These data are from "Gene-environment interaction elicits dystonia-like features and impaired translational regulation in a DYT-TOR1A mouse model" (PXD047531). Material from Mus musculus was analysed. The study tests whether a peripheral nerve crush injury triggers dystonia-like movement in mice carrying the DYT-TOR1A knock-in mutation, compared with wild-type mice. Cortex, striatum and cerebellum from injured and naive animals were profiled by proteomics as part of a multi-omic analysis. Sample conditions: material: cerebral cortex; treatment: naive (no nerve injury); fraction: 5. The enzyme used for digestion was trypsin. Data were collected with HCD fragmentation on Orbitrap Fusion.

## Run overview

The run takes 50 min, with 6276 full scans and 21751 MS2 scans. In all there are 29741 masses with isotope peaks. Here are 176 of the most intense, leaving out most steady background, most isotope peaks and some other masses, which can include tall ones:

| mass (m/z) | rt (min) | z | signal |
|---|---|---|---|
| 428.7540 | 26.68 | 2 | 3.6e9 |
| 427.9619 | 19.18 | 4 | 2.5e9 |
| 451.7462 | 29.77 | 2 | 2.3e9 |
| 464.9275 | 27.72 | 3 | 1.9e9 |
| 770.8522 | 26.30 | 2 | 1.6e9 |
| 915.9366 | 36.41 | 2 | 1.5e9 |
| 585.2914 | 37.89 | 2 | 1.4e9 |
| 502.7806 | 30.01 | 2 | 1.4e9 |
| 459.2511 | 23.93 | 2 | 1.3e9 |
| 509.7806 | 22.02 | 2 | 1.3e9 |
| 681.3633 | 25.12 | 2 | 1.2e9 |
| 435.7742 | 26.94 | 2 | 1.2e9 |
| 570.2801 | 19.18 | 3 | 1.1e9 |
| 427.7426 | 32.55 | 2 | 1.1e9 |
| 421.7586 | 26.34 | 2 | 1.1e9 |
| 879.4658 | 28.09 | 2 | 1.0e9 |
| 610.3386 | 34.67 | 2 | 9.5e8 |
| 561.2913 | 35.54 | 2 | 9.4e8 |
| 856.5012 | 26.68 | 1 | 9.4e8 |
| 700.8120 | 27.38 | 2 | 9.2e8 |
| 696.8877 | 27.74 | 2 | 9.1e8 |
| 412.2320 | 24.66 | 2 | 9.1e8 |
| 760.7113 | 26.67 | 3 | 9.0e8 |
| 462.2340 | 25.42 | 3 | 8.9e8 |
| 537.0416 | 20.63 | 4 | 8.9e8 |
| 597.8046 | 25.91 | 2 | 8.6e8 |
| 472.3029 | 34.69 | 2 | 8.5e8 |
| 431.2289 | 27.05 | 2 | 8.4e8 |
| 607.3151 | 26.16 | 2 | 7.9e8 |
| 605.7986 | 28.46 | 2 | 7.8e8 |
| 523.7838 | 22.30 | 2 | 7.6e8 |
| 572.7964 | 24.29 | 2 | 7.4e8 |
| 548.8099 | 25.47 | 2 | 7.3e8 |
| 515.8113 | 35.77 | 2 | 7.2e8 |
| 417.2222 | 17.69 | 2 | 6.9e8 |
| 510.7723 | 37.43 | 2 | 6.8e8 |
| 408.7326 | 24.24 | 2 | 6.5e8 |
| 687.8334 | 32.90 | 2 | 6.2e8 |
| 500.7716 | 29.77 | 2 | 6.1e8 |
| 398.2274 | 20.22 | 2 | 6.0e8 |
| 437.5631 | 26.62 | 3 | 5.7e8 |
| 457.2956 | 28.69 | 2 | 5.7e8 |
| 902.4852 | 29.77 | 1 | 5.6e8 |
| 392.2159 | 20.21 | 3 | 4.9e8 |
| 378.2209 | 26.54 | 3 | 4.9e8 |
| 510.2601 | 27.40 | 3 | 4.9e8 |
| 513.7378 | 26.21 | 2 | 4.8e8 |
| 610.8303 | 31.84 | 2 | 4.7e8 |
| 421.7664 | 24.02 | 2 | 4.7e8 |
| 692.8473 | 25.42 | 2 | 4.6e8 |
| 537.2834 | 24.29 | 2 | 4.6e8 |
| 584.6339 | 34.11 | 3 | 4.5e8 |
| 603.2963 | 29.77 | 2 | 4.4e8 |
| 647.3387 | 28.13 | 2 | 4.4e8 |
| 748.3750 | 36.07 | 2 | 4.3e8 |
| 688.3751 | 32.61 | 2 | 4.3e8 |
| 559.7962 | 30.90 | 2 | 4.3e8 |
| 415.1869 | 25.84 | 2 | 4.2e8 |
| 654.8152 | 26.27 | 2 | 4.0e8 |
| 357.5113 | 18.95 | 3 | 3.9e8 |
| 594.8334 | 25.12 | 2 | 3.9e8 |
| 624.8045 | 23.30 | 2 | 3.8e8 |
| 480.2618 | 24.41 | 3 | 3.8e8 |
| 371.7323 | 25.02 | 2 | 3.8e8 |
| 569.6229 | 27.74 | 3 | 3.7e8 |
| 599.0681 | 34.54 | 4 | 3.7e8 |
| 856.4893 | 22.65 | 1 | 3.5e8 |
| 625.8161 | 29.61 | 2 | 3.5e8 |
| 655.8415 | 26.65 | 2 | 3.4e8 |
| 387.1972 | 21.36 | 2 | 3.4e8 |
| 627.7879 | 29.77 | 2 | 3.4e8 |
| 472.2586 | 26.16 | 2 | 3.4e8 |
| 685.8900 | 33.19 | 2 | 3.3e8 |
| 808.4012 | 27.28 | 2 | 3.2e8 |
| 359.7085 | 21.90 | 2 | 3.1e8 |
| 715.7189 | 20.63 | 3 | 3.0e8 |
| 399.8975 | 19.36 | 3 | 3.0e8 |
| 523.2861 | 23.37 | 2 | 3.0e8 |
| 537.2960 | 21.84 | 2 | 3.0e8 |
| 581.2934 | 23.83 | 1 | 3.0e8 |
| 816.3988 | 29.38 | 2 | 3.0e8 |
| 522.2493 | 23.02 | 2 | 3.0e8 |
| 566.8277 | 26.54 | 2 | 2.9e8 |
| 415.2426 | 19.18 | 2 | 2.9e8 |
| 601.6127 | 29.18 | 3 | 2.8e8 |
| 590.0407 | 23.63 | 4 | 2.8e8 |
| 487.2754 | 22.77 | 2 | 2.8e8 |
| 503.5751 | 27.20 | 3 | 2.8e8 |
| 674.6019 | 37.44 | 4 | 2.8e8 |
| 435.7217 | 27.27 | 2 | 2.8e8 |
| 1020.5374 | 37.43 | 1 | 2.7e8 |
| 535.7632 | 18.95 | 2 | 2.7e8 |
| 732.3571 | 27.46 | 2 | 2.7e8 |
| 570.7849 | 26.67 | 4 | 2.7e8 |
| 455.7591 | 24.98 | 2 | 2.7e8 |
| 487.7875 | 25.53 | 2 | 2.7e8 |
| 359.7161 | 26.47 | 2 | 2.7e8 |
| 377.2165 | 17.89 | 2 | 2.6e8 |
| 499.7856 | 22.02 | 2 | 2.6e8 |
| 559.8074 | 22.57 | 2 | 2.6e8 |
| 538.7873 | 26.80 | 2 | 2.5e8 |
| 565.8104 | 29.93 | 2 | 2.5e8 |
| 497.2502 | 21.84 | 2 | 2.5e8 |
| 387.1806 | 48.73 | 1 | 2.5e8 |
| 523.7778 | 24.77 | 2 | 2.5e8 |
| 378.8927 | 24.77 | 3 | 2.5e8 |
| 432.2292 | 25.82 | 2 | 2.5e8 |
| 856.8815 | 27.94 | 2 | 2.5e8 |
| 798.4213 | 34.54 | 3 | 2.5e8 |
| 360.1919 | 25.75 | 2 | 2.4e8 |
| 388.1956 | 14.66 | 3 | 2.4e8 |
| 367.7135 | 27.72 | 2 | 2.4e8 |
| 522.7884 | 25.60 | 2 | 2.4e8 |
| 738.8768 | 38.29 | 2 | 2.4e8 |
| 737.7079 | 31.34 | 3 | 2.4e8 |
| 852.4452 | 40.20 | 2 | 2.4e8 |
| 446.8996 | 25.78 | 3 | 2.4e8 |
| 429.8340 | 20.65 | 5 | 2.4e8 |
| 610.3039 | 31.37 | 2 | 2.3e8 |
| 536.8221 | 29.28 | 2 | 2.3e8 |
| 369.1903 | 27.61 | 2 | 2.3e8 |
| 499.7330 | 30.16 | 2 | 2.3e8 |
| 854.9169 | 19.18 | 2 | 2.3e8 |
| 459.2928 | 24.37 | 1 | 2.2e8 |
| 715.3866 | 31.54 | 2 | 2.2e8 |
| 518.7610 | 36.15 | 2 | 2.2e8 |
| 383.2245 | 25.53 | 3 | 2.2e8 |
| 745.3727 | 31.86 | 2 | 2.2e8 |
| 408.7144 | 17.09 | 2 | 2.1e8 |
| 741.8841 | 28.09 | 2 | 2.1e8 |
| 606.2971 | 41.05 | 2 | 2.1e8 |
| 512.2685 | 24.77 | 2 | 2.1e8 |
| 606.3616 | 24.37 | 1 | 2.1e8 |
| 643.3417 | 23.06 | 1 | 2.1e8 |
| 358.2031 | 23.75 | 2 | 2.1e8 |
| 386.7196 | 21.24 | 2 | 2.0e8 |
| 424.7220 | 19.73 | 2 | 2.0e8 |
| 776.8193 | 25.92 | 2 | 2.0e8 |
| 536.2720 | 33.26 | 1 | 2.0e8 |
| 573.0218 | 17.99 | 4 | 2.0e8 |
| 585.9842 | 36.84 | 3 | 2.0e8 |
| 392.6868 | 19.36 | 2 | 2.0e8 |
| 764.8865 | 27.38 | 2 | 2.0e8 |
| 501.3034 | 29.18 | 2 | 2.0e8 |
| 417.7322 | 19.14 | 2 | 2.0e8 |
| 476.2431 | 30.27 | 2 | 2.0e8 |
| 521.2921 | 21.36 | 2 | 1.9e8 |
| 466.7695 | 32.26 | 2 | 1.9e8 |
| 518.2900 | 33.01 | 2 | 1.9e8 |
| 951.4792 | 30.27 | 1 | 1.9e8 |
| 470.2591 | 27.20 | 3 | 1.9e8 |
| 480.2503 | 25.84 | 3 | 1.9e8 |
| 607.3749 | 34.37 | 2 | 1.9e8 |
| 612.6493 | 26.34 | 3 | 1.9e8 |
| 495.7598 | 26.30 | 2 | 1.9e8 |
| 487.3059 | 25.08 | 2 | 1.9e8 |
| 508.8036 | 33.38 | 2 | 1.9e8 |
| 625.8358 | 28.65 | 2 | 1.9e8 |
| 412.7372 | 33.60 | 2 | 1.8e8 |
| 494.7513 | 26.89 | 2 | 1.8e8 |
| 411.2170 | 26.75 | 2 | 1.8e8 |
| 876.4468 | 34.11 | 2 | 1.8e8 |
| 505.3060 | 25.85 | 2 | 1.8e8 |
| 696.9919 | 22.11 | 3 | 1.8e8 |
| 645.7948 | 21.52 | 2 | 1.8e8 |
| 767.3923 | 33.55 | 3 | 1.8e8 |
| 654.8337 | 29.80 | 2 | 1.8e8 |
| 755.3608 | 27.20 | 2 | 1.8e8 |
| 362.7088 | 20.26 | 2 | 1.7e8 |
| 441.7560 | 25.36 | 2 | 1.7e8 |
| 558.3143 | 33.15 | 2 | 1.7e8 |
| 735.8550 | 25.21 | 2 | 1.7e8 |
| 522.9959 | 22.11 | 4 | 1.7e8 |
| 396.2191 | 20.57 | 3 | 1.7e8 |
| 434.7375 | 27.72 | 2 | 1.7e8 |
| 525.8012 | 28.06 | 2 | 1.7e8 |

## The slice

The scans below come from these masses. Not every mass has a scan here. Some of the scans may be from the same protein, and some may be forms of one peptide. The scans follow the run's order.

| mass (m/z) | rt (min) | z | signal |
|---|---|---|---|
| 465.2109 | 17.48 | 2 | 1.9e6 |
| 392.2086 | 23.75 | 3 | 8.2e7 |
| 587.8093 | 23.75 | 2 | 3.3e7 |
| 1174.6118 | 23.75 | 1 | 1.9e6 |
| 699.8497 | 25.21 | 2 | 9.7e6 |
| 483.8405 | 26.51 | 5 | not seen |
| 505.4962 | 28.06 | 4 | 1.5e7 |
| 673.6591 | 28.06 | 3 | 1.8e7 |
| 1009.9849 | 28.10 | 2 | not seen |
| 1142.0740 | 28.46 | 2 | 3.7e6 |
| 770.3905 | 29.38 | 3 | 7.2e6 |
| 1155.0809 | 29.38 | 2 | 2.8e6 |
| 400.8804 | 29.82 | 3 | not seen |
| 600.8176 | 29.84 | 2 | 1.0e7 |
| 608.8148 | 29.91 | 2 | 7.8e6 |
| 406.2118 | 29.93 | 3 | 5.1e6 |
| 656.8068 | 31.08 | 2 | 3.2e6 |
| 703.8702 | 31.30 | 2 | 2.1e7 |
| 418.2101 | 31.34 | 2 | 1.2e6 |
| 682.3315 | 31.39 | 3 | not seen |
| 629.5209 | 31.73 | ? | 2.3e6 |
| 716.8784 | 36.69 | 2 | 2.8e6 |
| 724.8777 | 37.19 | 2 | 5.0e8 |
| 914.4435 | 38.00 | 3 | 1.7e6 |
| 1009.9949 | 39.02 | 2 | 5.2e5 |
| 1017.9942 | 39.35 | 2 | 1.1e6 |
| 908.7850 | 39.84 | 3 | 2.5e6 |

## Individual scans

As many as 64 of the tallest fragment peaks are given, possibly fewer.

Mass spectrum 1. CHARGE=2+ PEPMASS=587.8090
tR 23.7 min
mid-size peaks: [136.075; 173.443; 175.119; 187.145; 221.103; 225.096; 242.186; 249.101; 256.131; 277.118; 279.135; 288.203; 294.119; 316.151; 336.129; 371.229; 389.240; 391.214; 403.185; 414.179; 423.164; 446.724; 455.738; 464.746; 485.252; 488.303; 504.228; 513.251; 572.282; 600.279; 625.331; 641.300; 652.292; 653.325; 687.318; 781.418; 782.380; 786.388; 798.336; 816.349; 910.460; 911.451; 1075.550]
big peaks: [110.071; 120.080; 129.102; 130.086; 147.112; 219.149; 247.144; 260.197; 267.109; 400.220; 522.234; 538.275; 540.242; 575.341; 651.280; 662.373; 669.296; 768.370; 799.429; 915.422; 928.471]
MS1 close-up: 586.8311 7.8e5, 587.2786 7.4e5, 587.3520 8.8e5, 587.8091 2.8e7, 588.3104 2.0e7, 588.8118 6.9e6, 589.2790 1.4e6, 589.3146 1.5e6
Labelled peaks:
ion	m/z
immonium H	110.071
immonium F	120.080
y1-H2O	129.102
y1-NH3	130.086
y1	147.112
a2	219.149
int HS	225.096
y2-H2O	242.186
b2	247.144
int EH-H2O	249.101
y2	260.197
int EH	267.109
int FE	277.118
int SVE	316.151
y3-H2O	371.229
y3	389.240
y7-H2O^2	391.214
y7^2	400.220
int SSVE	403.185
int FEH	414.179
y8-H2O^2	455.738
y8^2	464.746
a4	485.252
y4	488.303
b4	513.251
y9^2	538.275
a5	572.282
y5	575.341
b5	600.279
y6	662.373
b6-H2O	669.296
b6	687.318
b7-H2O	768.370
y7-H2O	781.418
b7	786.388
y7	799.429
y8-H2O	910.460
y8-NH3	911.451
b8	915.422
y8	928.471
y9	1075.550
Interpretation: VFEHSSVELK
ID confidence: confident
Could also be: -
Protein: S-formylglutathione hydrolase (Esd, Q9R0P3)

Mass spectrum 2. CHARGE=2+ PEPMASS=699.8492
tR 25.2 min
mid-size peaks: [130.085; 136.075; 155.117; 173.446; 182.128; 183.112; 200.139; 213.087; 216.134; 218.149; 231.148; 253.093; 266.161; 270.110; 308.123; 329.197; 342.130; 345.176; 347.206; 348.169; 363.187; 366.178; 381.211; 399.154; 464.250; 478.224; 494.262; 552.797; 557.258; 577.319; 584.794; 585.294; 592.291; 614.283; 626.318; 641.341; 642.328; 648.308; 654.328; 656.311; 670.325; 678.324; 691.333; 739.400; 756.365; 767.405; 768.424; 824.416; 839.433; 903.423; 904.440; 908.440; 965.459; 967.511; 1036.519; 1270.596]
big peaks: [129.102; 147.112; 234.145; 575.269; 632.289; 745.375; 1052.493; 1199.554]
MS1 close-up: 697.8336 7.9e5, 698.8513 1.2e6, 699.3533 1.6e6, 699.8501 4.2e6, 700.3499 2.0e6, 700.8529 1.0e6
Labelled peaks:
ion	m/z
y1-H2O	129.102
y1-NH3	130.085
immonium Y	136.075
y1	147.112
b2-H2O	182.128
b2-NH3	183.112
b2	200.139
int PD	213.087
y2-H2O	216.134
y2	234.145
int GPD	270.110
int SGY	308.123
b3-H2O	329.197
int PDE	342.130
y3-H2O	345.176
b3	347.206
y3	363.187
int GPDE	399.154
y5-H2O	557.258
y5	575.269
y6-H2O	614.283
y6	632.289
b6	654.328
precursor-NH3^2	691.333
y7	745.375
b7	767.405
b8	824.416
b9-NH3	904.440
y8	908.440
y9	965.459
b10	1036.519
y10	1052.493
y11	1199.554
y12	1270.596
Interpretation: KAFSGYLGPDESK
ID confidence: confident
Could also be: -
Protein: S-formylglutathione hydrolase (Esd, Q9R0P3)

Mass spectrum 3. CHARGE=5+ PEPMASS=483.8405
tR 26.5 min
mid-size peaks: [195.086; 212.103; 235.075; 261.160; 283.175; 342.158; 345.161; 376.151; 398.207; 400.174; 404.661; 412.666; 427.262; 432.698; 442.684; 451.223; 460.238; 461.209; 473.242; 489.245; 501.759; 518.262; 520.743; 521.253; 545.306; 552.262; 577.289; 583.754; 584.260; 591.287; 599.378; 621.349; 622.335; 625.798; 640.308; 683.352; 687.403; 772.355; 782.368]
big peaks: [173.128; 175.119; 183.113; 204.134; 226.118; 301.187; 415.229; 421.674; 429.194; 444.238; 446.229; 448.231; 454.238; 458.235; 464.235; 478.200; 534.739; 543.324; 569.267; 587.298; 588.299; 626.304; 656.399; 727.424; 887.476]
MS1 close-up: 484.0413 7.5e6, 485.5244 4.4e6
Labelled peaks:
ion	m/z
y2	204.134
b2	235.075
y3-H2O	283.175
y3	301.187
int FGH	342.158
b6^2	345.161
y4-NH3	398.207
y4	415.229
y8^2	444.238
y5	543.324
y12^2	621.349
y6	656.399
y8	887.476
Interpretation: M(+15.99)SIFGHSM(+15.99)GGHGALIC(+57.02)ALKNPGK
ID confidence: fairly confident
Could also be: -
Protein: S-formylglutathione hydrolase (Esd, Q9R0P3)

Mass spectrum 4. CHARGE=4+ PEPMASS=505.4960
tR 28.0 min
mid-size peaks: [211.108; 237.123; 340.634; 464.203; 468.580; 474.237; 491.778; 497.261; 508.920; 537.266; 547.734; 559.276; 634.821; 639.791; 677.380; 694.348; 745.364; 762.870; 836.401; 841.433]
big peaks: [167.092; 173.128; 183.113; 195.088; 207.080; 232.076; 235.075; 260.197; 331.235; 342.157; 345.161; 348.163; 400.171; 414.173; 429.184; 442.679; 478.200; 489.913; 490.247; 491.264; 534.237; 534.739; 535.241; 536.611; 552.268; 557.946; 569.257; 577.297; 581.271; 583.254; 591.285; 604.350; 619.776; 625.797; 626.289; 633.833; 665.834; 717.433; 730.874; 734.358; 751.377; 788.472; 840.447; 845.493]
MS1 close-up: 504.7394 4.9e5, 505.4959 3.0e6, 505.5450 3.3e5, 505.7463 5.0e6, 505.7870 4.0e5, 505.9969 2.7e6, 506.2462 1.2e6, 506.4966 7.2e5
Relative to scan 3, the neutral mass is about 396.21 Da lighter. The peaks in common include scan 3's b2 and b6^2. Shifted by that mass: scan 3's y8 to 491.264 (y4 here).
Labelled peaks:
ion	m/z
int GH-CO	167.092
int GH	195.088
a2	207.080
int C(+57.02)A	232.076
b2	235.075
y2	260.197
y3	331.235
int FGH	342.157
b6^2	345.161
b3	348.163
y4-NH3	474.237
y14^3	489.913
y14^3 M+1	490.247
y4	491.264
y9^2	491.778
y15^3	508.920
b5-H2O	534.237
y16^3	557.946
y5	604.350
y13-CH4SO^2	633.833
y13^2	665.834
y6	717.433
y15-CH4SO^2	730.874
y14^2	734.358
y15^2	762.870
y7	788.472
y16^2	836.401
y8	845.493
Interpretation: M(+15.99)SIFGHSM(+15.99)GGHGALIC(+57.02)ALK
ID confidence: confident
Could also be: -
Protein: S-formylglutathione hydrolase (Esd, Q9R0P3)

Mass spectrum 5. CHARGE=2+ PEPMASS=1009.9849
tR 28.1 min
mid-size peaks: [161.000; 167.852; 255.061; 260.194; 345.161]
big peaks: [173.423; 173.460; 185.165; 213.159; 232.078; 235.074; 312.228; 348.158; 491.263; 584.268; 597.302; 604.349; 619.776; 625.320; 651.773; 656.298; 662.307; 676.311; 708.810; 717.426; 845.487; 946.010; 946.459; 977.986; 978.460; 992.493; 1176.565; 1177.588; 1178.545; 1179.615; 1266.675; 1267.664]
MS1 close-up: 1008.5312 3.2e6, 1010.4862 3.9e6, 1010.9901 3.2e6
The same neutral mass as scan 4, at another charge and at about the same time. The peaks in common include scan 4's b2, b3, y2, y4, y5, y6 and y8.
Labelled peaks:
ion	m/z
b2	235.074
y2	260.194
int IC(+57.02)A	345.161
b3	348.158
y4	491.263
y5	604.349
b13^2	651.773
y6	717.426
y8	845.487
precursor-CH4SO^2	977.986
Interpretation: M(+15.99)SIFGHSM(+15.99)GGHGALIC(+57.02)ALK
ID confidence: fairly confident
Could also be: -
Protein: S-formylglutathione hydrolase (Esd, Q9R0P3)

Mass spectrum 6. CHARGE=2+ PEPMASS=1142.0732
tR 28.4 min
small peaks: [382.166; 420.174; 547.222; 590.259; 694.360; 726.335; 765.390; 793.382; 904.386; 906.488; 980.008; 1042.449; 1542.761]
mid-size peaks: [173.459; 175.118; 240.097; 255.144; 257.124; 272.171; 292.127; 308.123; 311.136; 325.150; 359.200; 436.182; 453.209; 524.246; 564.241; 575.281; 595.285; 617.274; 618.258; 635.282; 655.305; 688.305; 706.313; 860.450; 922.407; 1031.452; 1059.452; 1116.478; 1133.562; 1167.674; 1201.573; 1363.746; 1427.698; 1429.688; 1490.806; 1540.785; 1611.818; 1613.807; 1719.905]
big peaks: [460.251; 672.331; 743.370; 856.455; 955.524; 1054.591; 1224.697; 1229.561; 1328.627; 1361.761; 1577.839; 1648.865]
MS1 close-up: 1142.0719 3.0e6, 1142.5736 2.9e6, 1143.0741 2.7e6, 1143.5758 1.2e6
Labelled peaks:
ion	m/z
y1	175.118
y2-NH3	255.144
int QQ	257.124
y2	272.171
int YQ	292.127
b3	308.123
y3	359.200
b4	436.182
y4	460.251
b5-NH3	547.222
b5	564.241
y5	575.281
b6-H2O	617.274
b6-NH3	618.258
b6	635.282
y6-NH3	655.305
y6	672.331
b7-H2O	688.305
b7	706.313
y7-NH3	726.335
y7	743.370
y8	856.455
y17^2	860.450
b9-H2O	904.386
b9	922.407
y9	955.524
y19-NH3^2	980.008
a10	1031.452
y10	1054.591
b10	1059.452
b11	1116.478
precursor-NH3^2	1133.562
y11	1167.674
y12	1224.697
b12	1229.561
b13	1328.627
y13	1361.761
b14	1427.698
y14	1490.806
b15	1540.785
y15	1577.839
b16	1611.818
y16	1648.865
y17	1719.905
Interpretation: SGYQQAASEHGLVVIAPDTSPR
ID confidence: confident
Could also be: -
Protein: S-formylglutathione hydrolase (Esd, Q9R0P3)

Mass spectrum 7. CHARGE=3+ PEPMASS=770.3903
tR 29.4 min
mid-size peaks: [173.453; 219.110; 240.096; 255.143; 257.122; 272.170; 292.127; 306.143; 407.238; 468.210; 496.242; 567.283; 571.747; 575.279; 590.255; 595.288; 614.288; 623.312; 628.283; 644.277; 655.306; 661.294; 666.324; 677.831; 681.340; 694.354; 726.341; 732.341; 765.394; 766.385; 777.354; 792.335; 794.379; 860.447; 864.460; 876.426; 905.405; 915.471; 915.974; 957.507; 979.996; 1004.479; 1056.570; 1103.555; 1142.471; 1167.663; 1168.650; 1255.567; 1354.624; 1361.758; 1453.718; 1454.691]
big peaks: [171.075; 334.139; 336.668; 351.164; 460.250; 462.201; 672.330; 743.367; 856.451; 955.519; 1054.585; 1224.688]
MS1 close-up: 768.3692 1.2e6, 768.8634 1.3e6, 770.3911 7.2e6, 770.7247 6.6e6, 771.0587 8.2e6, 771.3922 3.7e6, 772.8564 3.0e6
Relative to scan 6, this peptide measures about 26.02 Da heavier. The peaks in common include that scan's y7, y8, y9, y10, y11, y12, y13 and y17^2. Moved by the same mass: that scan's b3 to 334.139, b4 to 462.201, b5 to 590.255, b6 to 661.294, b7 to 732.341.
Labelled peaks:
ion	m/z
b2	171.075
y2-NH3	255.143
int QQ	257.122
y2	272.170
int YQ	292.127
a3	306.143
b3	334.139
y6^2	336.668
int HGLV	407.238
y4	460.250
b4	462.201
b11^2	571.747
y5	575.279
b5	590.255
b12^2	628.283
b6-NH3	644.277
y6-NH3	655.306
b6	661.294
y6	672.330
b13^2	677.831
y7-NH3	726.341
b7	732.341
y7	743.367
y8	856.451
y17^2	860.447
y18-H2O^2	915.471
y18-NH3^2	915.974
y9	955.519
y19-NH3^2	979.996
y10	1054.585
b11	1142.471
y11	1167.663
y12	1224.688
b12	1255.567
b13	1354.624
y13	1361.758
b14	1453.718
Interpretation: (+26.02)-SGYQQAASEHGLVVIAPDTSPR
ID confidence: fairly confident
Could also be: -
Protein: S-formylglutathione hydrolase (Esd, Q9R0P3)

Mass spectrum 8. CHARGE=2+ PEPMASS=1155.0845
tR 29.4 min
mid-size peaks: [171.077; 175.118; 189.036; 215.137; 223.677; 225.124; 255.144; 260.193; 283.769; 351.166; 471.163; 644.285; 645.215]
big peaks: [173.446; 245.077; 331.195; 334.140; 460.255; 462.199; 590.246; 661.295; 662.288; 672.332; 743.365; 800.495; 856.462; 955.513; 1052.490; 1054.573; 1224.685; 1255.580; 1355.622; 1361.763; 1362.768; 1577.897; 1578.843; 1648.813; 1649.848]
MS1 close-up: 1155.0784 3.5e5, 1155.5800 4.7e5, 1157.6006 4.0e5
The same neutral mass as scan 7, in a different charge state and at about the same time. Recurring here: scan 7's y4, y6, y7, y8, y9, y10, y12 and y13.
Labelled peaks:
ion	m/z
b2	171.077
y1	175.118
y2-NH3	255.144
b3	334.140
y4	460.255
b4	462.199
b5	590.246
b6	661.295
y6	672.332
y7	743.365
y8	856.462
y9	955.513
y10	1054.573
y12	1224.685
b12	1255.580
y13	1361.763
y13 M+1	1362.768
Interpretation: (+26.02)-SGYQQAASEHGLVVIAPDTSPR
ID confidence: fairly confident
Could also be: -
Protein: S-formylglutathione hydrolase (Esd, Q9R0P3)

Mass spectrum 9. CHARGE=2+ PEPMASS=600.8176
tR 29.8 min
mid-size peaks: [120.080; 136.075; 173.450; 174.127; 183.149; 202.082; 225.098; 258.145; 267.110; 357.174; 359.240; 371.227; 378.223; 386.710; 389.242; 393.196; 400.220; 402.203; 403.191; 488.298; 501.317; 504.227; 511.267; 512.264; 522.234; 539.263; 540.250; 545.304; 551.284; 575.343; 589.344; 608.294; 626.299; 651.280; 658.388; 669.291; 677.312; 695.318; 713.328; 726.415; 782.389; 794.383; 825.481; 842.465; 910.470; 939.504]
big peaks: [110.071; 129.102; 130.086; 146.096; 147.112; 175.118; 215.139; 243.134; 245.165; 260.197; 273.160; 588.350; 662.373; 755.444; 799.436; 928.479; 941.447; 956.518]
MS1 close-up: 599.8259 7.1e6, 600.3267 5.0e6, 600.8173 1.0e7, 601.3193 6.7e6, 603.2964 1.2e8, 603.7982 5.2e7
Compared with scan 1, this peptide measures about 26.02 Da heavier. The peaks in common include that scan's y1, y2, y3, y5, y6, y7, y7^2 and y8. Moved by the same mass: scan 1's b2 to 273.160, b4 to 539.263, b5 to 626.299, b6 to 713.328, b8 to 941.447.
Labelled peaks:
ion	m/z
immonium H	110.071
immonium F	120.080
y1-H2O	129.102
y1-NH3	130.086
y1	147.112
int EL-CO	215.139
int HS	225.098
int EL	243.134
a2	245.165
y2	260.197
int EH	267.110
b2	273.160
y3-H2O	371.227
y3	389.242
y7^2	400.220
b3	402.203
a4	511.267
b4	539.263
y5	575.343
b5-H2O	608.294
b5	626.299
y6	662.373
b6-H2O	695.318
b6	713.328
b7-H2O	794.383
y7	799.436
y8-H2O	910.470
y8	928.479
b8	941.447
Interpretation: (+26.02)-VFEHSSVELK
ID confidence: leaning
Could also be: -
Protein: S-formylglutathione hydrolase (Esd, Q9R0P3), if the peptide is right

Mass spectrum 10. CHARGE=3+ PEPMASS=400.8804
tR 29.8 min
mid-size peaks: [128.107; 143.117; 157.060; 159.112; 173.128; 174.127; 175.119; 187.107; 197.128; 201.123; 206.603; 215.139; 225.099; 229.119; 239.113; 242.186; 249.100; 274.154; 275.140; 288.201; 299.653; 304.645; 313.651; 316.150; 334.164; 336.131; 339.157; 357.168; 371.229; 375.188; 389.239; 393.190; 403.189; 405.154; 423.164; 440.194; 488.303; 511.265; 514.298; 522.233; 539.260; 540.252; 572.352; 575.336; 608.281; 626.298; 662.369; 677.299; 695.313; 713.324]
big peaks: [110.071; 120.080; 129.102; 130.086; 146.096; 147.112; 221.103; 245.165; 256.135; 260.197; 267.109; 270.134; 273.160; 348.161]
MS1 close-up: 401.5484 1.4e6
Compared with scan 1, the neutral mass is about 26.02 Da heavier. Recurring here: that scan's y1, y2, y3, y4, y5 and y6. Shifted by that mass: scan 1's b2 to 273.160, b4 to 539.260, b5 to 626.298, b6 to 713.324.
Labelled peaks:
ion	m/z
immonium H	110.071
immonium F	120.080
y1-H2O	129.102
y1-NH3	130.086
y1	147.112
int SV-CO	159.112
int SV	187.107
int VE-CO	201.123
int HS	225.099
int VE	229.119
int EH-CO	239.113
y2-H2O	242.186
a2	245.165
int EH-H2O	249.100
y2	260.197
int EH	267.109
b4^2	270.134
b2	273.160
b5-H2O^2	304.645
b5^2	313.651
int SVE	316.150
b6-H2O^2	348.161
b6^2	357.168
y3-H2O	371.229
y3	389.239
y4	488.303
a4	511.265
b4	539.260
y5	575.336
b5-H2O	608.281
b5	626.298
y6	662.369
b6-H2O	695.313
b6	713.324
Interpretation: (+26.02)-VFEHSSVELK
ID confidence: fairly confident
Could also be: -
Protein: S-formylglutathione hydrolase (Esd, Q9R0P3)

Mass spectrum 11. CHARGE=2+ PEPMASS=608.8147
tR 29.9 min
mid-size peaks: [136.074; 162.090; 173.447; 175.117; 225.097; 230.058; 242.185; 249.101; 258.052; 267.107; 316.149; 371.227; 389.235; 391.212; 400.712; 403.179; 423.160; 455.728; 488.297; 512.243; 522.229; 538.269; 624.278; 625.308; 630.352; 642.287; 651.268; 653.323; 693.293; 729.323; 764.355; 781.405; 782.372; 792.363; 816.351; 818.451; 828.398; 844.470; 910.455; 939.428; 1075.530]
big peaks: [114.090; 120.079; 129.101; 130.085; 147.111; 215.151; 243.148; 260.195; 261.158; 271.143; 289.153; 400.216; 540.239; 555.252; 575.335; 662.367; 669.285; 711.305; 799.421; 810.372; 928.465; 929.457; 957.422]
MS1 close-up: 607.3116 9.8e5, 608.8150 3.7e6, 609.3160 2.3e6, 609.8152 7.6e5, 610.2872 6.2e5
Against scan 1, this peptide measures about 42.01 Da heavier. Recurring here: that scan's y4, y5, y6, y7, y7^2, y8, y9 and y9^2. Moved by the same mass: that scan's b2 to 289.153, b4 to 555.252, b5 to 642.287, b6 to 729.323, b8 to 957.422.
Labelled peaks:
ion	m/z
a1	114.090
immonium F	120.079
y1-H2O	129.101
y1-NH3	130.085
y1	147.111
int HS	225.097
y2-H2O	242.185
y2	260.195
a2	261.158
int EH	267.107
b2-H2O	271.143
b2	289.153
int SVE	316.149
y3-H2O	371.227
y3	389.235
y7-H2O^2	391.212
y7^2	400.216
int SSVE	403.179
y8-H2O^2	455.728
y4	488.297
y9^2	538.269
b4	555.252
y5	575.335
b5-H2O	624.278
b5	642.287
y6	662.367
b6-H2O	711.305
b6	729.323
y7-H2O	781.405
y7	799.421
b7-H2O	810.372
y8-H2O	910.455
y8	928.465
b8-H2O	939.428
b8	957.422
y9	1075.530
Interpretation: (+42.01)-VFEHSSVELK
ID confidence: fairly confident
Could also be: -
Protein: S-formylglutathione hydrolase (Esd, Q9R0P3)

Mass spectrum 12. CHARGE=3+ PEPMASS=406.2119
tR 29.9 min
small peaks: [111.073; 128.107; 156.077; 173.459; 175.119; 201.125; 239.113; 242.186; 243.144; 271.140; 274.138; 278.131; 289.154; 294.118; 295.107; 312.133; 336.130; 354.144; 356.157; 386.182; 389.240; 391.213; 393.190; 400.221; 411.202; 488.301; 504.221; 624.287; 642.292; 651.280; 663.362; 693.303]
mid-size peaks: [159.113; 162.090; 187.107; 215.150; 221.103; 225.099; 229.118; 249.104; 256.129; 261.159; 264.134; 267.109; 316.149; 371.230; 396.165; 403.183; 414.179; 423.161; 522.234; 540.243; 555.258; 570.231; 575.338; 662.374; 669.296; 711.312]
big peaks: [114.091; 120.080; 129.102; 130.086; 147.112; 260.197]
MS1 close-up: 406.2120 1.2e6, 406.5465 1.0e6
The same neutral mass as scan 11, at another charge and at about the same time. The peaks in common include scan 11's b5, y1, y2, y3, y4, y5, y6 and y7^2.
Labelled peaks:
ion	m/z
a1	114.091
immonium F	120.080
y1-H2O	129.102
y1-NH3	130.086
y1	147.112
int SV-CO	159.113
int SV	187.107
int VE-CO	201.125
int HS	225.099
int VE	229.118
int EH-CO	239.113
y2-H2O	242.186
int SSV-H2O	256.129
y2	260.197
a2	261.159
int EH	267.109
b2-H2O	271.140
int SSV	274.138
b4^2	278.131
b2	289.154
int HSS-H2O	294.118
int HSS	312.133
int SVE	316.149
int EHS-H2O	336.130
int EHS	354.144
b6-H2O^2	356.157
y3-H2O	371.230
y3	389.240
y7-H2O^2	391.213
int FEH-H2O	396.165
y7^2	400.221
int SSVE	403.183
int HSSV	411.202
int FEH	414.179
y4	488.301
b4	555.258
y5	575.338
b5-H2O	624.287
b5	642.292
y6	662.374
b6-H2O	711.312
Interpretation: (+42.01)-VFEHSSVELK
ID confidence: fairly confident
Could also be: -
Protein: S-formylglutathione hydrolase (Esd, Q9R0P3)

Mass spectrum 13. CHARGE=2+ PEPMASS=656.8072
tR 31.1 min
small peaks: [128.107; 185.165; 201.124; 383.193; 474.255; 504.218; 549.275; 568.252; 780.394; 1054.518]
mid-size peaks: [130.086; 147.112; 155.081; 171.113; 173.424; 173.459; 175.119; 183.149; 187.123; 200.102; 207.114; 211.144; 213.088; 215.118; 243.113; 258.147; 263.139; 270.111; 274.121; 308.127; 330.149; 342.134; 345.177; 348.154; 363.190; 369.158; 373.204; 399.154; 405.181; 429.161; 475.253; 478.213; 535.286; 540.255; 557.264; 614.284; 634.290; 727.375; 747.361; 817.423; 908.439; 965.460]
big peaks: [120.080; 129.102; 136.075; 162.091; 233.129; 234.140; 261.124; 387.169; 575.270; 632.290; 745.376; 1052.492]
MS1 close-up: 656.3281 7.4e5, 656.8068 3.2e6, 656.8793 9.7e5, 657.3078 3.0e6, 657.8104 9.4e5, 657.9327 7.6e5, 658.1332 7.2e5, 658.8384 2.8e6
Against scan 2, this peptide measures about 86.08 Da lighter. Shared peaks include that scan's y1, y3, y5, y6, y7, y8, y9 and y10. Moved by the same mass: scan 2's b3 to 261.124 (b2 here).
Labelled peaks:
ion	m/z
immonium F	120.080
y1-H2O	129.102
y1-NH3	130.086
immonium Y	136.075
y1	147.112
int GP	155.081
int LG	171.113
int PD	213.088
a2	233.129
b2-H2O	243.113
b2	261.124
int GPD	270.111
int SGY	308.127
b3-H2O	330.149
y3-H2O	345.177
b3	348.154
y3	363.190
int LGPD	383.193
b4-H2O	387.169
int GPDE	399.154
b4	405.181
int PDES	429.161
y4	478.213
y5-H2O	557.264
y5	575.270
y6-H2O	614.284
y6	632.290
y7	745.376
y8	908.439
y9	965.460
y10	1052.492
Interpretation: (+42.01)-AFSGYLGPDESK
ID confidence: fairly confident
Could also be: -
Protein: S-formylglutathione hydrolase (Esd, Q9R0P3)

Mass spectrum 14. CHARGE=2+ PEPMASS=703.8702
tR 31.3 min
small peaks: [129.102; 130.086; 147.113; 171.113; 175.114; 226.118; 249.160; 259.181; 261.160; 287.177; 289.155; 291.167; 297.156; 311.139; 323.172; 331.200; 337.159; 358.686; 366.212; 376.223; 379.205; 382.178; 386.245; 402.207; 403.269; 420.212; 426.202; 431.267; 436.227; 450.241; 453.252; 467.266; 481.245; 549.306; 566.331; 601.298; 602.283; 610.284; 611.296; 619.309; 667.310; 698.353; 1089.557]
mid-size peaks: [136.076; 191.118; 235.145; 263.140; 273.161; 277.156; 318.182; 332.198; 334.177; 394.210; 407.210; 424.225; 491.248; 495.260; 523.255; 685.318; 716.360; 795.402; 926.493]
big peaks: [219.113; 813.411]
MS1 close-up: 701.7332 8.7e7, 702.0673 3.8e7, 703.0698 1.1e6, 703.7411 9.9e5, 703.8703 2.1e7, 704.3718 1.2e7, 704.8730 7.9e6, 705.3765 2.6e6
Labelled peaks:
ion	m/z
y1-H2O	129.102
y1-NH3	130.086
immonium Y	136.076
y1	147.113
int AV	171.113
a2	191.118
b2	219.113
int PQ	226.118
int VY-CO	235.145
int YL-CO	249.160
int VY	263.140
y3-H2O	273.161
int YL	277.156
y3	291.167
int PQA	297.156
b3	318.182
int PPQ	323.172
int AVY	334.177
y7^2	358.686
int VYL	376.223
int PPQA	394.210
y8^2	407.210
y4	420.212
int PQAE	426.202
a4	453.252
b4	481.245
y5	491.248
int PPQAE	523.255
y6-H2O	601.298
y6-NH3	602.283
int PPQAES	610.284
y6	619.309
y7-H2O	698.353
y7	716.360
y8-H2O	795.402
y8	813.411
y9	926.493
y10	1089.557
Interpretation: FAVYLPPQAESGK
ID confidence: confident
Could also be: -
Protein: S-formylglutathione hydrolase (Esd, Q9R0P3)

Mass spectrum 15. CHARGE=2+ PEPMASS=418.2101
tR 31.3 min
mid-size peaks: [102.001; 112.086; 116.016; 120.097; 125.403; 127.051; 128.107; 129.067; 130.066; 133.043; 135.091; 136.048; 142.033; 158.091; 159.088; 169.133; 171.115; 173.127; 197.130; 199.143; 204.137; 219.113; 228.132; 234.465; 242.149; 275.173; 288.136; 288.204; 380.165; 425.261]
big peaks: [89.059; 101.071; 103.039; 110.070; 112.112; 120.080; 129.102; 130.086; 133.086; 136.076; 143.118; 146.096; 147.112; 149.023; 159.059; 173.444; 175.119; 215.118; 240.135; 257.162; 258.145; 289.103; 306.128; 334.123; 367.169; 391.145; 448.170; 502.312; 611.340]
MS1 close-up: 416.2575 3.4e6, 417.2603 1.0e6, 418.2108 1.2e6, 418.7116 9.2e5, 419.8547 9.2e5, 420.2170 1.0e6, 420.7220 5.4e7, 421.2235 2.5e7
Labelled peaks:
ion	m/z
immonium Q	101.071
immonium F	120.080
y1-H2O	129.102
y1-NH3	130.086
immonium C(cam)	133.043
y1	147.112
a1	159.059
y2-H2O	257.162
y2-NH3	258.145
y2	275.173
a2	306.128
b2	334.123
b3	391.145
b4	448.170
Interpretation: (+26.02)-C(+57.02)FGGLQK
ID confidence: fairly confident
Could also be: -
Protein: S-formylglutathione hydrolase (Esd, Q9R0P3)

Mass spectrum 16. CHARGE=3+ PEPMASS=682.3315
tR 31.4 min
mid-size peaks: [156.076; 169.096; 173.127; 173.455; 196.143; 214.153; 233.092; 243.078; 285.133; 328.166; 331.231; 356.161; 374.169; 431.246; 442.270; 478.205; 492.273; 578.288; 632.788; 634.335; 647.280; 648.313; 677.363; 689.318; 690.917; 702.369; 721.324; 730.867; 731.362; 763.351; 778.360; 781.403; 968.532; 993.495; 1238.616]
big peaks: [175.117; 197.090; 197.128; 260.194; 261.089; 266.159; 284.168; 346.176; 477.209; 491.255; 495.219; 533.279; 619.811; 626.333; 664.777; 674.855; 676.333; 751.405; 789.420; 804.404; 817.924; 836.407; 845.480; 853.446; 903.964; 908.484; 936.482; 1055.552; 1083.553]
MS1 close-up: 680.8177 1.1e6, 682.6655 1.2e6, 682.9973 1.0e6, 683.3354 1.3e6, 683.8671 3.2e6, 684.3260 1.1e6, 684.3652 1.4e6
Compared with scan 5, the neutral mass is about 26.02 Da heavier. The peaks in common include that scan's y2, y4 and y8. Shifted by that mass, divided by the ion's charge: that scan's b2 to 261.089, b3 to 374.169, b13^2 to 664.777.
Labelled peaks:
ion	m/z
a2	233.092
b2-H2O	243.078
y2	260.194
b2	261.089
y3	331.231
a3	346.176
b3-H2O	356.161
b3	374.169
y4	491.255
b13^2	664.777
precursor-H2O^3	676.333
b14^2	721.324
y16-CH4SO^2	804.404
y16^2	836.407
y8	845.480
y18^2	936.482
Interpretation: (+42.01)-MSIFGHSM(+15.99)GGHGALIC(+57.02)ALK
ID confidence: leaning
Could also be: -
Protein: S-formylglutathione hydrolase (Esd, Q9R0P3), if the peptide is right

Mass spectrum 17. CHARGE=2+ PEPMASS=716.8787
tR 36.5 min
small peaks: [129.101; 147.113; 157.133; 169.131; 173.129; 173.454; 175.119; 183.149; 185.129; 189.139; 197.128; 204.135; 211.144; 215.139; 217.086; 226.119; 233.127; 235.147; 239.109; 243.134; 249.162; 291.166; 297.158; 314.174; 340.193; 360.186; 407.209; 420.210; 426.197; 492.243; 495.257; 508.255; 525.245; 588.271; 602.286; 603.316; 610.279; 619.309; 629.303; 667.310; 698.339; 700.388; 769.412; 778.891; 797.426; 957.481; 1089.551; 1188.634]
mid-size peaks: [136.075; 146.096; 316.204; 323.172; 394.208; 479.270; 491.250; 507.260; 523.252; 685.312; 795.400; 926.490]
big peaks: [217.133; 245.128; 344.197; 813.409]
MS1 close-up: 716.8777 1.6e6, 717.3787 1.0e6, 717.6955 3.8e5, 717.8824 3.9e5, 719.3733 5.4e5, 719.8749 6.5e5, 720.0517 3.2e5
Relative to scan 14, the neutral mass is about 26.02 Da heavier. The peaks in common include that scan's y3, y4, y5, y6, y8, y8^2, y9 and y10. Shifted by that mass: that scan's b2 to 245.128, b3 to 344.197, b4 to 507.260.
Labelled peaks:
ion	m/z
y1-H2O	129.101
immonium Y	136.075
a1	146.096
y1	147.113
int LP-CO	183.149
y2	204.135
int LP	211.144
a2	217.133
int PQ	226.119
b2	245.128
y3	291.166
int PQA	297.158
a3	316.204
int PPQ	323.172
b3	344.197
int PPQA	394.208
y8^2	407.209
y4	420.210
int PQAE	426.197
y5	491.250
b4	507.260
int PPQAE	523.252
y6-NH3	602.286
y6	619.309
y7-H2O	698.339
y8-H2O	795.400
y8	813.409
y9	926.490
y10	1089.551
y11	1188.634
Interpretation: (+26.02)-FAVYLPPQAESGK
ID confidence: fairly confident
Could also be: -
Protein: S-formylglutathione hydrolase (Esd, Q9R0P3)

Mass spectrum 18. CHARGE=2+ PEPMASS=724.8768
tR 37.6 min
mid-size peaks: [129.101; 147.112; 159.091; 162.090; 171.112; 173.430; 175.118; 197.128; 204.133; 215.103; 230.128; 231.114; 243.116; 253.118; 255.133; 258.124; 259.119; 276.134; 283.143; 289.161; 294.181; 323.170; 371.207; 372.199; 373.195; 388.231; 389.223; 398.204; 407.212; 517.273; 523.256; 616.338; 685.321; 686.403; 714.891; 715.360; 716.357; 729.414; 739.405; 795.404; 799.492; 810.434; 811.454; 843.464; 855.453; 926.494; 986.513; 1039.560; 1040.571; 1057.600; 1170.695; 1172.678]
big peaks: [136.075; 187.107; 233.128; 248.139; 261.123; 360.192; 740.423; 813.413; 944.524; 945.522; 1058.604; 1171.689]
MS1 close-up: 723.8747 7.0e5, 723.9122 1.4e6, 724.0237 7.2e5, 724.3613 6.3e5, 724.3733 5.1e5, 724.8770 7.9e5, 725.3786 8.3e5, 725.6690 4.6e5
Relative to scan 14, this peptide measures about 42.01 Da heavier. Recurring here: that scan's y1, y7, y8, y8^2 and y9. Moved by the same mass: that scan's b2 to 261.123, b3 to 360.192, b4 to 523.256.
Labelled peaks:
ion	m/z
y1-H2O	129.101
immonium Y	136.075
y1	147.112
a1	162.090
int AV	171.112
y2-NH3	187.107
y2	204.133
a2	233.128
b2-H2O	243.116
b2	261.123
int PPQ	323.170
b3	360.192
y8-H2O^2	398.204
y8^2	407.212
b4	523.256
y7	716.357
y8-H2O	795.404
y8	813.413
y9	926.494
Interpretation: (+42.01)-FAVYLPPQAESGK
ID confidence: fairly confident
Could also be: -
Protein: S-formylglutathione hydrolase (Esd, Q9R0P3)

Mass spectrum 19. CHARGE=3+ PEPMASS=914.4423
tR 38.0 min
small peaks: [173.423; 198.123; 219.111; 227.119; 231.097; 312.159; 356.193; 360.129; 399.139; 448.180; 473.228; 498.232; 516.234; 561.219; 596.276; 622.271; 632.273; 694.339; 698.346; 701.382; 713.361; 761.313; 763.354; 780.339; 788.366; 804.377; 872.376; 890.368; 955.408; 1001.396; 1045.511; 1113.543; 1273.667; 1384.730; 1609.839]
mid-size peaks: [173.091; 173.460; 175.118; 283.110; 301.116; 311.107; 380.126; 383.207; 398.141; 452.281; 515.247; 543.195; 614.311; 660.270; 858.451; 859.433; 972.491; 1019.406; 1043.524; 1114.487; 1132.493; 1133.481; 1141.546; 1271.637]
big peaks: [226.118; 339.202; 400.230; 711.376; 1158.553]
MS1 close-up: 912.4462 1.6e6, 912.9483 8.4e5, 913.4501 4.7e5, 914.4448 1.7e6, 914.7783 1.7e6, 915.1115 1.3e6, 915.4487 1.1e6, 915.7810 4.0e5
Labelled peaks:
ion	m/z
y1	175.118
int PQ-CO	198.123
int PQ	226.118
int TE	231.097
a2	283.110
int N(+0.98)AN	301.116
b2	311.107
int LPQ	339.202
y6^2	356.193
b3-H2O	380.126
y3-NH3	383.207
b3	398.141
y3	400.230
int N(+0.98)ANF	448.180
y4-NH3	498.232
y4	515.247
b4-H2O	543.195
b5-CH4SO	596.276
a5	632.273
b5	660.270
y6-NH3	694.339
y6	711.376
b6	761.313
y7	858.451
b7	890.368
b8-CH4SO	955.408
y8	972.491
b8-H2O	1001.396
b8	1019.406
y9	1043.524
b9-H2O	1114.487
b9	1132.493
y10-NH3	1141.546
y10	1158.553
y11	1271.637
y12	1384.730
y14	1609.839
Interpretation: M(+15.99)YSYVTEELPQLIN(+0.98)ANFPVDPQR
ID confidence: confident
Could also be: -
Protein: S-formylglutathione hydrolase (Esd, Q9R0P3)

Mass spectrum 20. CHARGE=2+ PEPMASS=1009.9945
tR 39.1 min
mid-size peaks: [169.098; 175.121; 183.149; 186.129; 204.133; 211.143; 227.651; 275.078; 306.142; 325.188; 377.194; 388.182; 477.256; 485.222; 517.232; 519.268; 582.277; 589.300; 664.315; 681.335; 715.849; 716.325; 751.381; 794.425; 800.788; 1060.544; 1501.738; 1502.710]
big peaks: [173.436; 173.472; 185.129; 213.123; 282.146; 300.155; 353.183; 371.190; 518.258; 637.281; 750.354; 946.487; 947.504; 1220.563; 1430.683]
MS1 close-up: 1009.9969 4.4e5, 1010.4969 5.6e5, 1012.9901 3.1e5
Labelled peaks:
ion	m/z
int AP	169.098
int PI-CO	183.149
a2	185.129
y2	204.133
int PI	211.143
b2	213.123
int C(+57.02)N	275.078
b3-H2O	282.146
b3	300.155
b4-H2O	353.183
b4	371.190
b5	518.258
b6	589.300
y5	637.281
int PIC(+57.02)NPV	681.335
y12^2	715.849
y6	750.354
y13^2	751.381
y8	946.487
y9	1060.544
y10	1220.563
y12	1430.683
y13	1501.738
Interpretation: (+26.02)-SVSAFAPIC(+57.02)NPVLC(+57.02)SWGK
ID confidence: fairly confident
Could also be: -
Protein: S-formylglutathione hydrolase (Esd, Q9R0P3)

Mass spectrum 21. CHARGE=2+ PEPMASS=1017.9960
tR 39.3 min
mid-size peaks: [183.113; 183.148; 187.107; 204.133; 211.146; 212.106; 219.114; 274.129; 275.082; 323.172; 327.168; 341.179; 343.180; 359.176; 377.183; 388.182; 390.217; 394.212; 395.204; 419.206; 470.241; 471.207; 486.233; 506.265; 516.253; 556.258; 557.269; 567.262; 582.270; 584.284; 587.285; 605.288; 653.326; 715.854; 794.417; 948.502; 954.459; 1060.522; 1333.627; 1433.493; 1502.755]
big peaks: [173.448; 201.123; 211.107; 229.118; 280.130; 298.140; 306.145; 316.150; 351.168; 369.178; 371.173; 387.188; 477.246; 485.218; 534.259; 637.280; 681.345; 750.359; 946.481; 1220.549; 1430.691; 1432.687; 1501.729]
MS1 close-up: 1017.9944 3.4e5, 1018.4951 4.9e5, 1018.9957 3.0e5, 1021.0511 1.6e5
Against scan 20, this peptide measures about 16.00 Da heavier. The peaks in common include scan 20's y5, y6, y8, y9, y10, y12, y12^2 and y13. Moved by the same mass: that scan's b3 to 316.150, b4 to 387.188, b5 to 534.259, b6 to 605.288.
Labelled peaks:
ion	m/z
int PI-CO	183.148
y2-NH3	187.107
a2	201.123
y2	204.133
b2-H2O	211.107
int PI	211.146
int AF	219.114
b2	229.118
int C(+57.02)N	275.082
b3-H2O	298.140
int SAF	306.145
b3	316.150
b4-H2O	369.178
int PIC(+57.02)	371.173
int SAFA	377.183
b4	387.188
y3	390.217
int PVLC(+57.02)	470.241
y4	477.246
int PIC(+57.02)N	485.218
b5	534.259
int PIC(+57.02)NP	582.270
b6-H2O	587.285
b6	605.288
y5	637.280
y12^2	715.854
y6	750.359
y8	946.481
y9	1060.522
y10	1220.549
y11	1333.627
y12	1430.691
y13	1501.729
Interpretation: (+42.01)-SVSAFAPIC(+57.02)NPVLC(+57.02)SWGK
ID confidence: fairly confident
Could also be: -
Protein: S-formylglutathione hydrolase (Esd, Q9R0P3)

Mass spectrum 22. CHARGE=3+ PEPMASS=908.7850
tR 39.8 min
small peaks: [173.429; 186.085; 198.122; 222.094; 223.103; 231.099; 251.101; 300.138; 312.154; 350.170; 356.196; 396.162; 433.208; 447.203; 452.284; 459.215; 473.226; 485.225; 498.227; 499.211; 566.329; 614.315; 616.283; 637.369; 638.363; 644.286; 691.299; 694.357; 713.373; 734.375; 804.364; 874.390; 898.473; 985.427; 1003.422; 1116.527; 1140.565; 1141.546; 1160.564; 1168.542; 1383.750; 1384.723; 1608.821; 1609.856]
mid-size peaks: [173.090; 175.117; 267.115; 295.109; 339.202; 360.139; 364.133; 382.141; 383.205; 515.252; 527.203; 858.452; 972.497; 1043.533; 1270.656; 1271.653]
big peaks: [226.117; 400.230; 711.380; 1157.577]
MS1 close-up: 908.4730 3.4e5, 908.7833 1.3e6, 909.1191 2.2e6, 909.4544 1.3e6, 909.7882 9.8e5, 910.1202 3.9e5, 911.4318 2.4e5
Relative to scan 19, the neutral mass is about 16.97 Da lighter. Recurring here: scan 19's y1, y3, y4, y6, y6^2, y7, y8 and y9.
Labelled peaks:
ion	m/z
y1	175.117
int PQ-CO	198.122
int PQ	226.117
int TE	231.099
int YS	251.101
a2	267.115
b2	295.109
int PVD	312.154
int LPQ	339.202
int SYV	350.170
y6^2	356.196
int TEE	360.139
b3-H2O	364.133
b3	382.141
y3-NH3	383.205
y3	400.230
int NANF	447.203
int TEEL	473.226
y4-NH3	498.227
y4	515.252
b4-H2O	527.203
int PQLIN	566.329
y5	614.315
a5	616.283
int PQLINA	637.369
b5	644.286
y6-NH3	694.357
y6	711.380
y7	858.452
y8	972.497
b8	1003.422
y9	1043.533
y10-NH3	1140.565
y10	1157.577
y11	1270.656
y11 M+1	1271.653
y12	1383.750
y14	1608.821
Interpretation: MYSYVTEELPQLINANFPVDPQR
ID confidence: confident
Could also be: -
Protein: S-formylglutathione hydrolase (Esd, Q9R0P3)

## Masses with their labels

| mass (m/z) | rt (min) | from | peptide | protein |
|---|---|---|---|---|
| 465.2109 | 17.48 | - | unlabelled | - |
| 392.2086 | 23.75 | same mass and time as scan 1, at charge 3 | VFEHSSVELK | Esd |
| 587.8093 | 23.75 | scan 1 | VFEHSSVELK | Esd |
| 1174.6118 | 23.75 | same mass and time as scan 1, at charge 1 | VFEHSSVELK | Esd |
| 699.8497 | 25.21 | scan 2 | KAFSGYLGPDESK | Esd |
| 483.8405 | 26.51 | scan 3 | M(+15.99)SIFGHSM(+15.99)GGHGALIC(+57.02)ALKNPGK | Esd |
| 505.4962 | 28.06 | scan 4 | M(+15.99)SIFGHSM(+15.99)GGHGALIC(+57.02)ALK | Esd |
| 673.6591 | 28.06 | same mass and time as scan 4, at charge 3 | M(+15.99)SIFGHSM(+15.99)GGHGALIC(+57.02)ALK | Esd |
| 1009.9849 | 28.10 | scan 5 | M(+15.99)SIFGHSM(+15.99)GGHGALIC(+57.02)ALK | Esd |
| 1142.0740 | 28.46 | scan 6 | SGYQQAASEHGLVVIAPDTSPR | Esd |
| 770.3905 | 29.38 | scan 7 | (+26.02)-SGYQQAASEHGLVVIAPDTSPR | Esd |
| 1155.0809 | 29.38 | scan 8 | (+26.02)-SGYQQAASEHGLVVIAPDTSPR | Esd |
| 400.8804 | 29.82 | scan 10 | (+26.02)-VFEHSSVELK | Esd |
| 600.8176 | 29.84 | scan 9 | (+26.02)-VFEHSSVELK (uncertain) | Esd, if the peptide is right |
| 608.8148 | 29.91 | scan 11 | (+42.01)-VFEHSSVELK | Esd |
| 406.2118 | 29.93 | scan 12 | (+42.01)-VFEHSSVELK | Esd |
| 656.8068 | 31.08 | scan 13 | (+42.01)-AFSGYLGPDESK | Esd |
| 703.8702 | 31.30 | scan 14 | FAVYLPPQAESGK | Esd |
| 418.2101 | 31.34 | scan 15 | (+26.02)-C(+57.02)FGGLQK | Esd |
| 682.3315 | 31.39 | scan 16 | (+42.01)-MSIFGHSM(+15.99)GGHGALIC(+57.02)ALK (uncertain) | Esd, if the peptide is right |
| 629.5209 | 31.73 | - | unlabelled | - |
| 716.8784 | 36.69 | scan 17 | (+26.02)-FAVYLPPQAESGK | Esd |
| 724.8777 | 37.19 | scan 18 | (+42.01)-FAVYLPPQAESGK | Esd |
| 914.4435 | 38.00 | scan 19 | M(+15.99)YSYVTEELPQLIN(+0.98)ANFPVDPQR | Esd |
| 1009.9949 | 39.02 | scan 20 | (+26.02)-SVSAFAPIC(+57.02)NPVLC(+57.02)SWGK | Esd |
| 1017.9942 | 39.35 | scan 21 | (+42.01)-SVSAFAPIC(+57.02)NPVLC(+57.02)SWGK | Esd |
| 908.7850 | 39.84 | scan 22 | MYSYVTEELPQLINANFPVDPQR | Esd |

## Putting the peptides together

- Scans 1, 2, 3, 4, 5, 6, 7, 8, 10, 11, 12, 13, 14, 15, 17, 18, 19, 20, 21 and 22: 10 peptides of S-formylglutathione hydrolase (Esd, Q9R0P3). These scans cover residues 11-27, 32-44, 65-86, 120-165 and 168-198 of its 282 residues. Scans 9 and 16 may belong here too.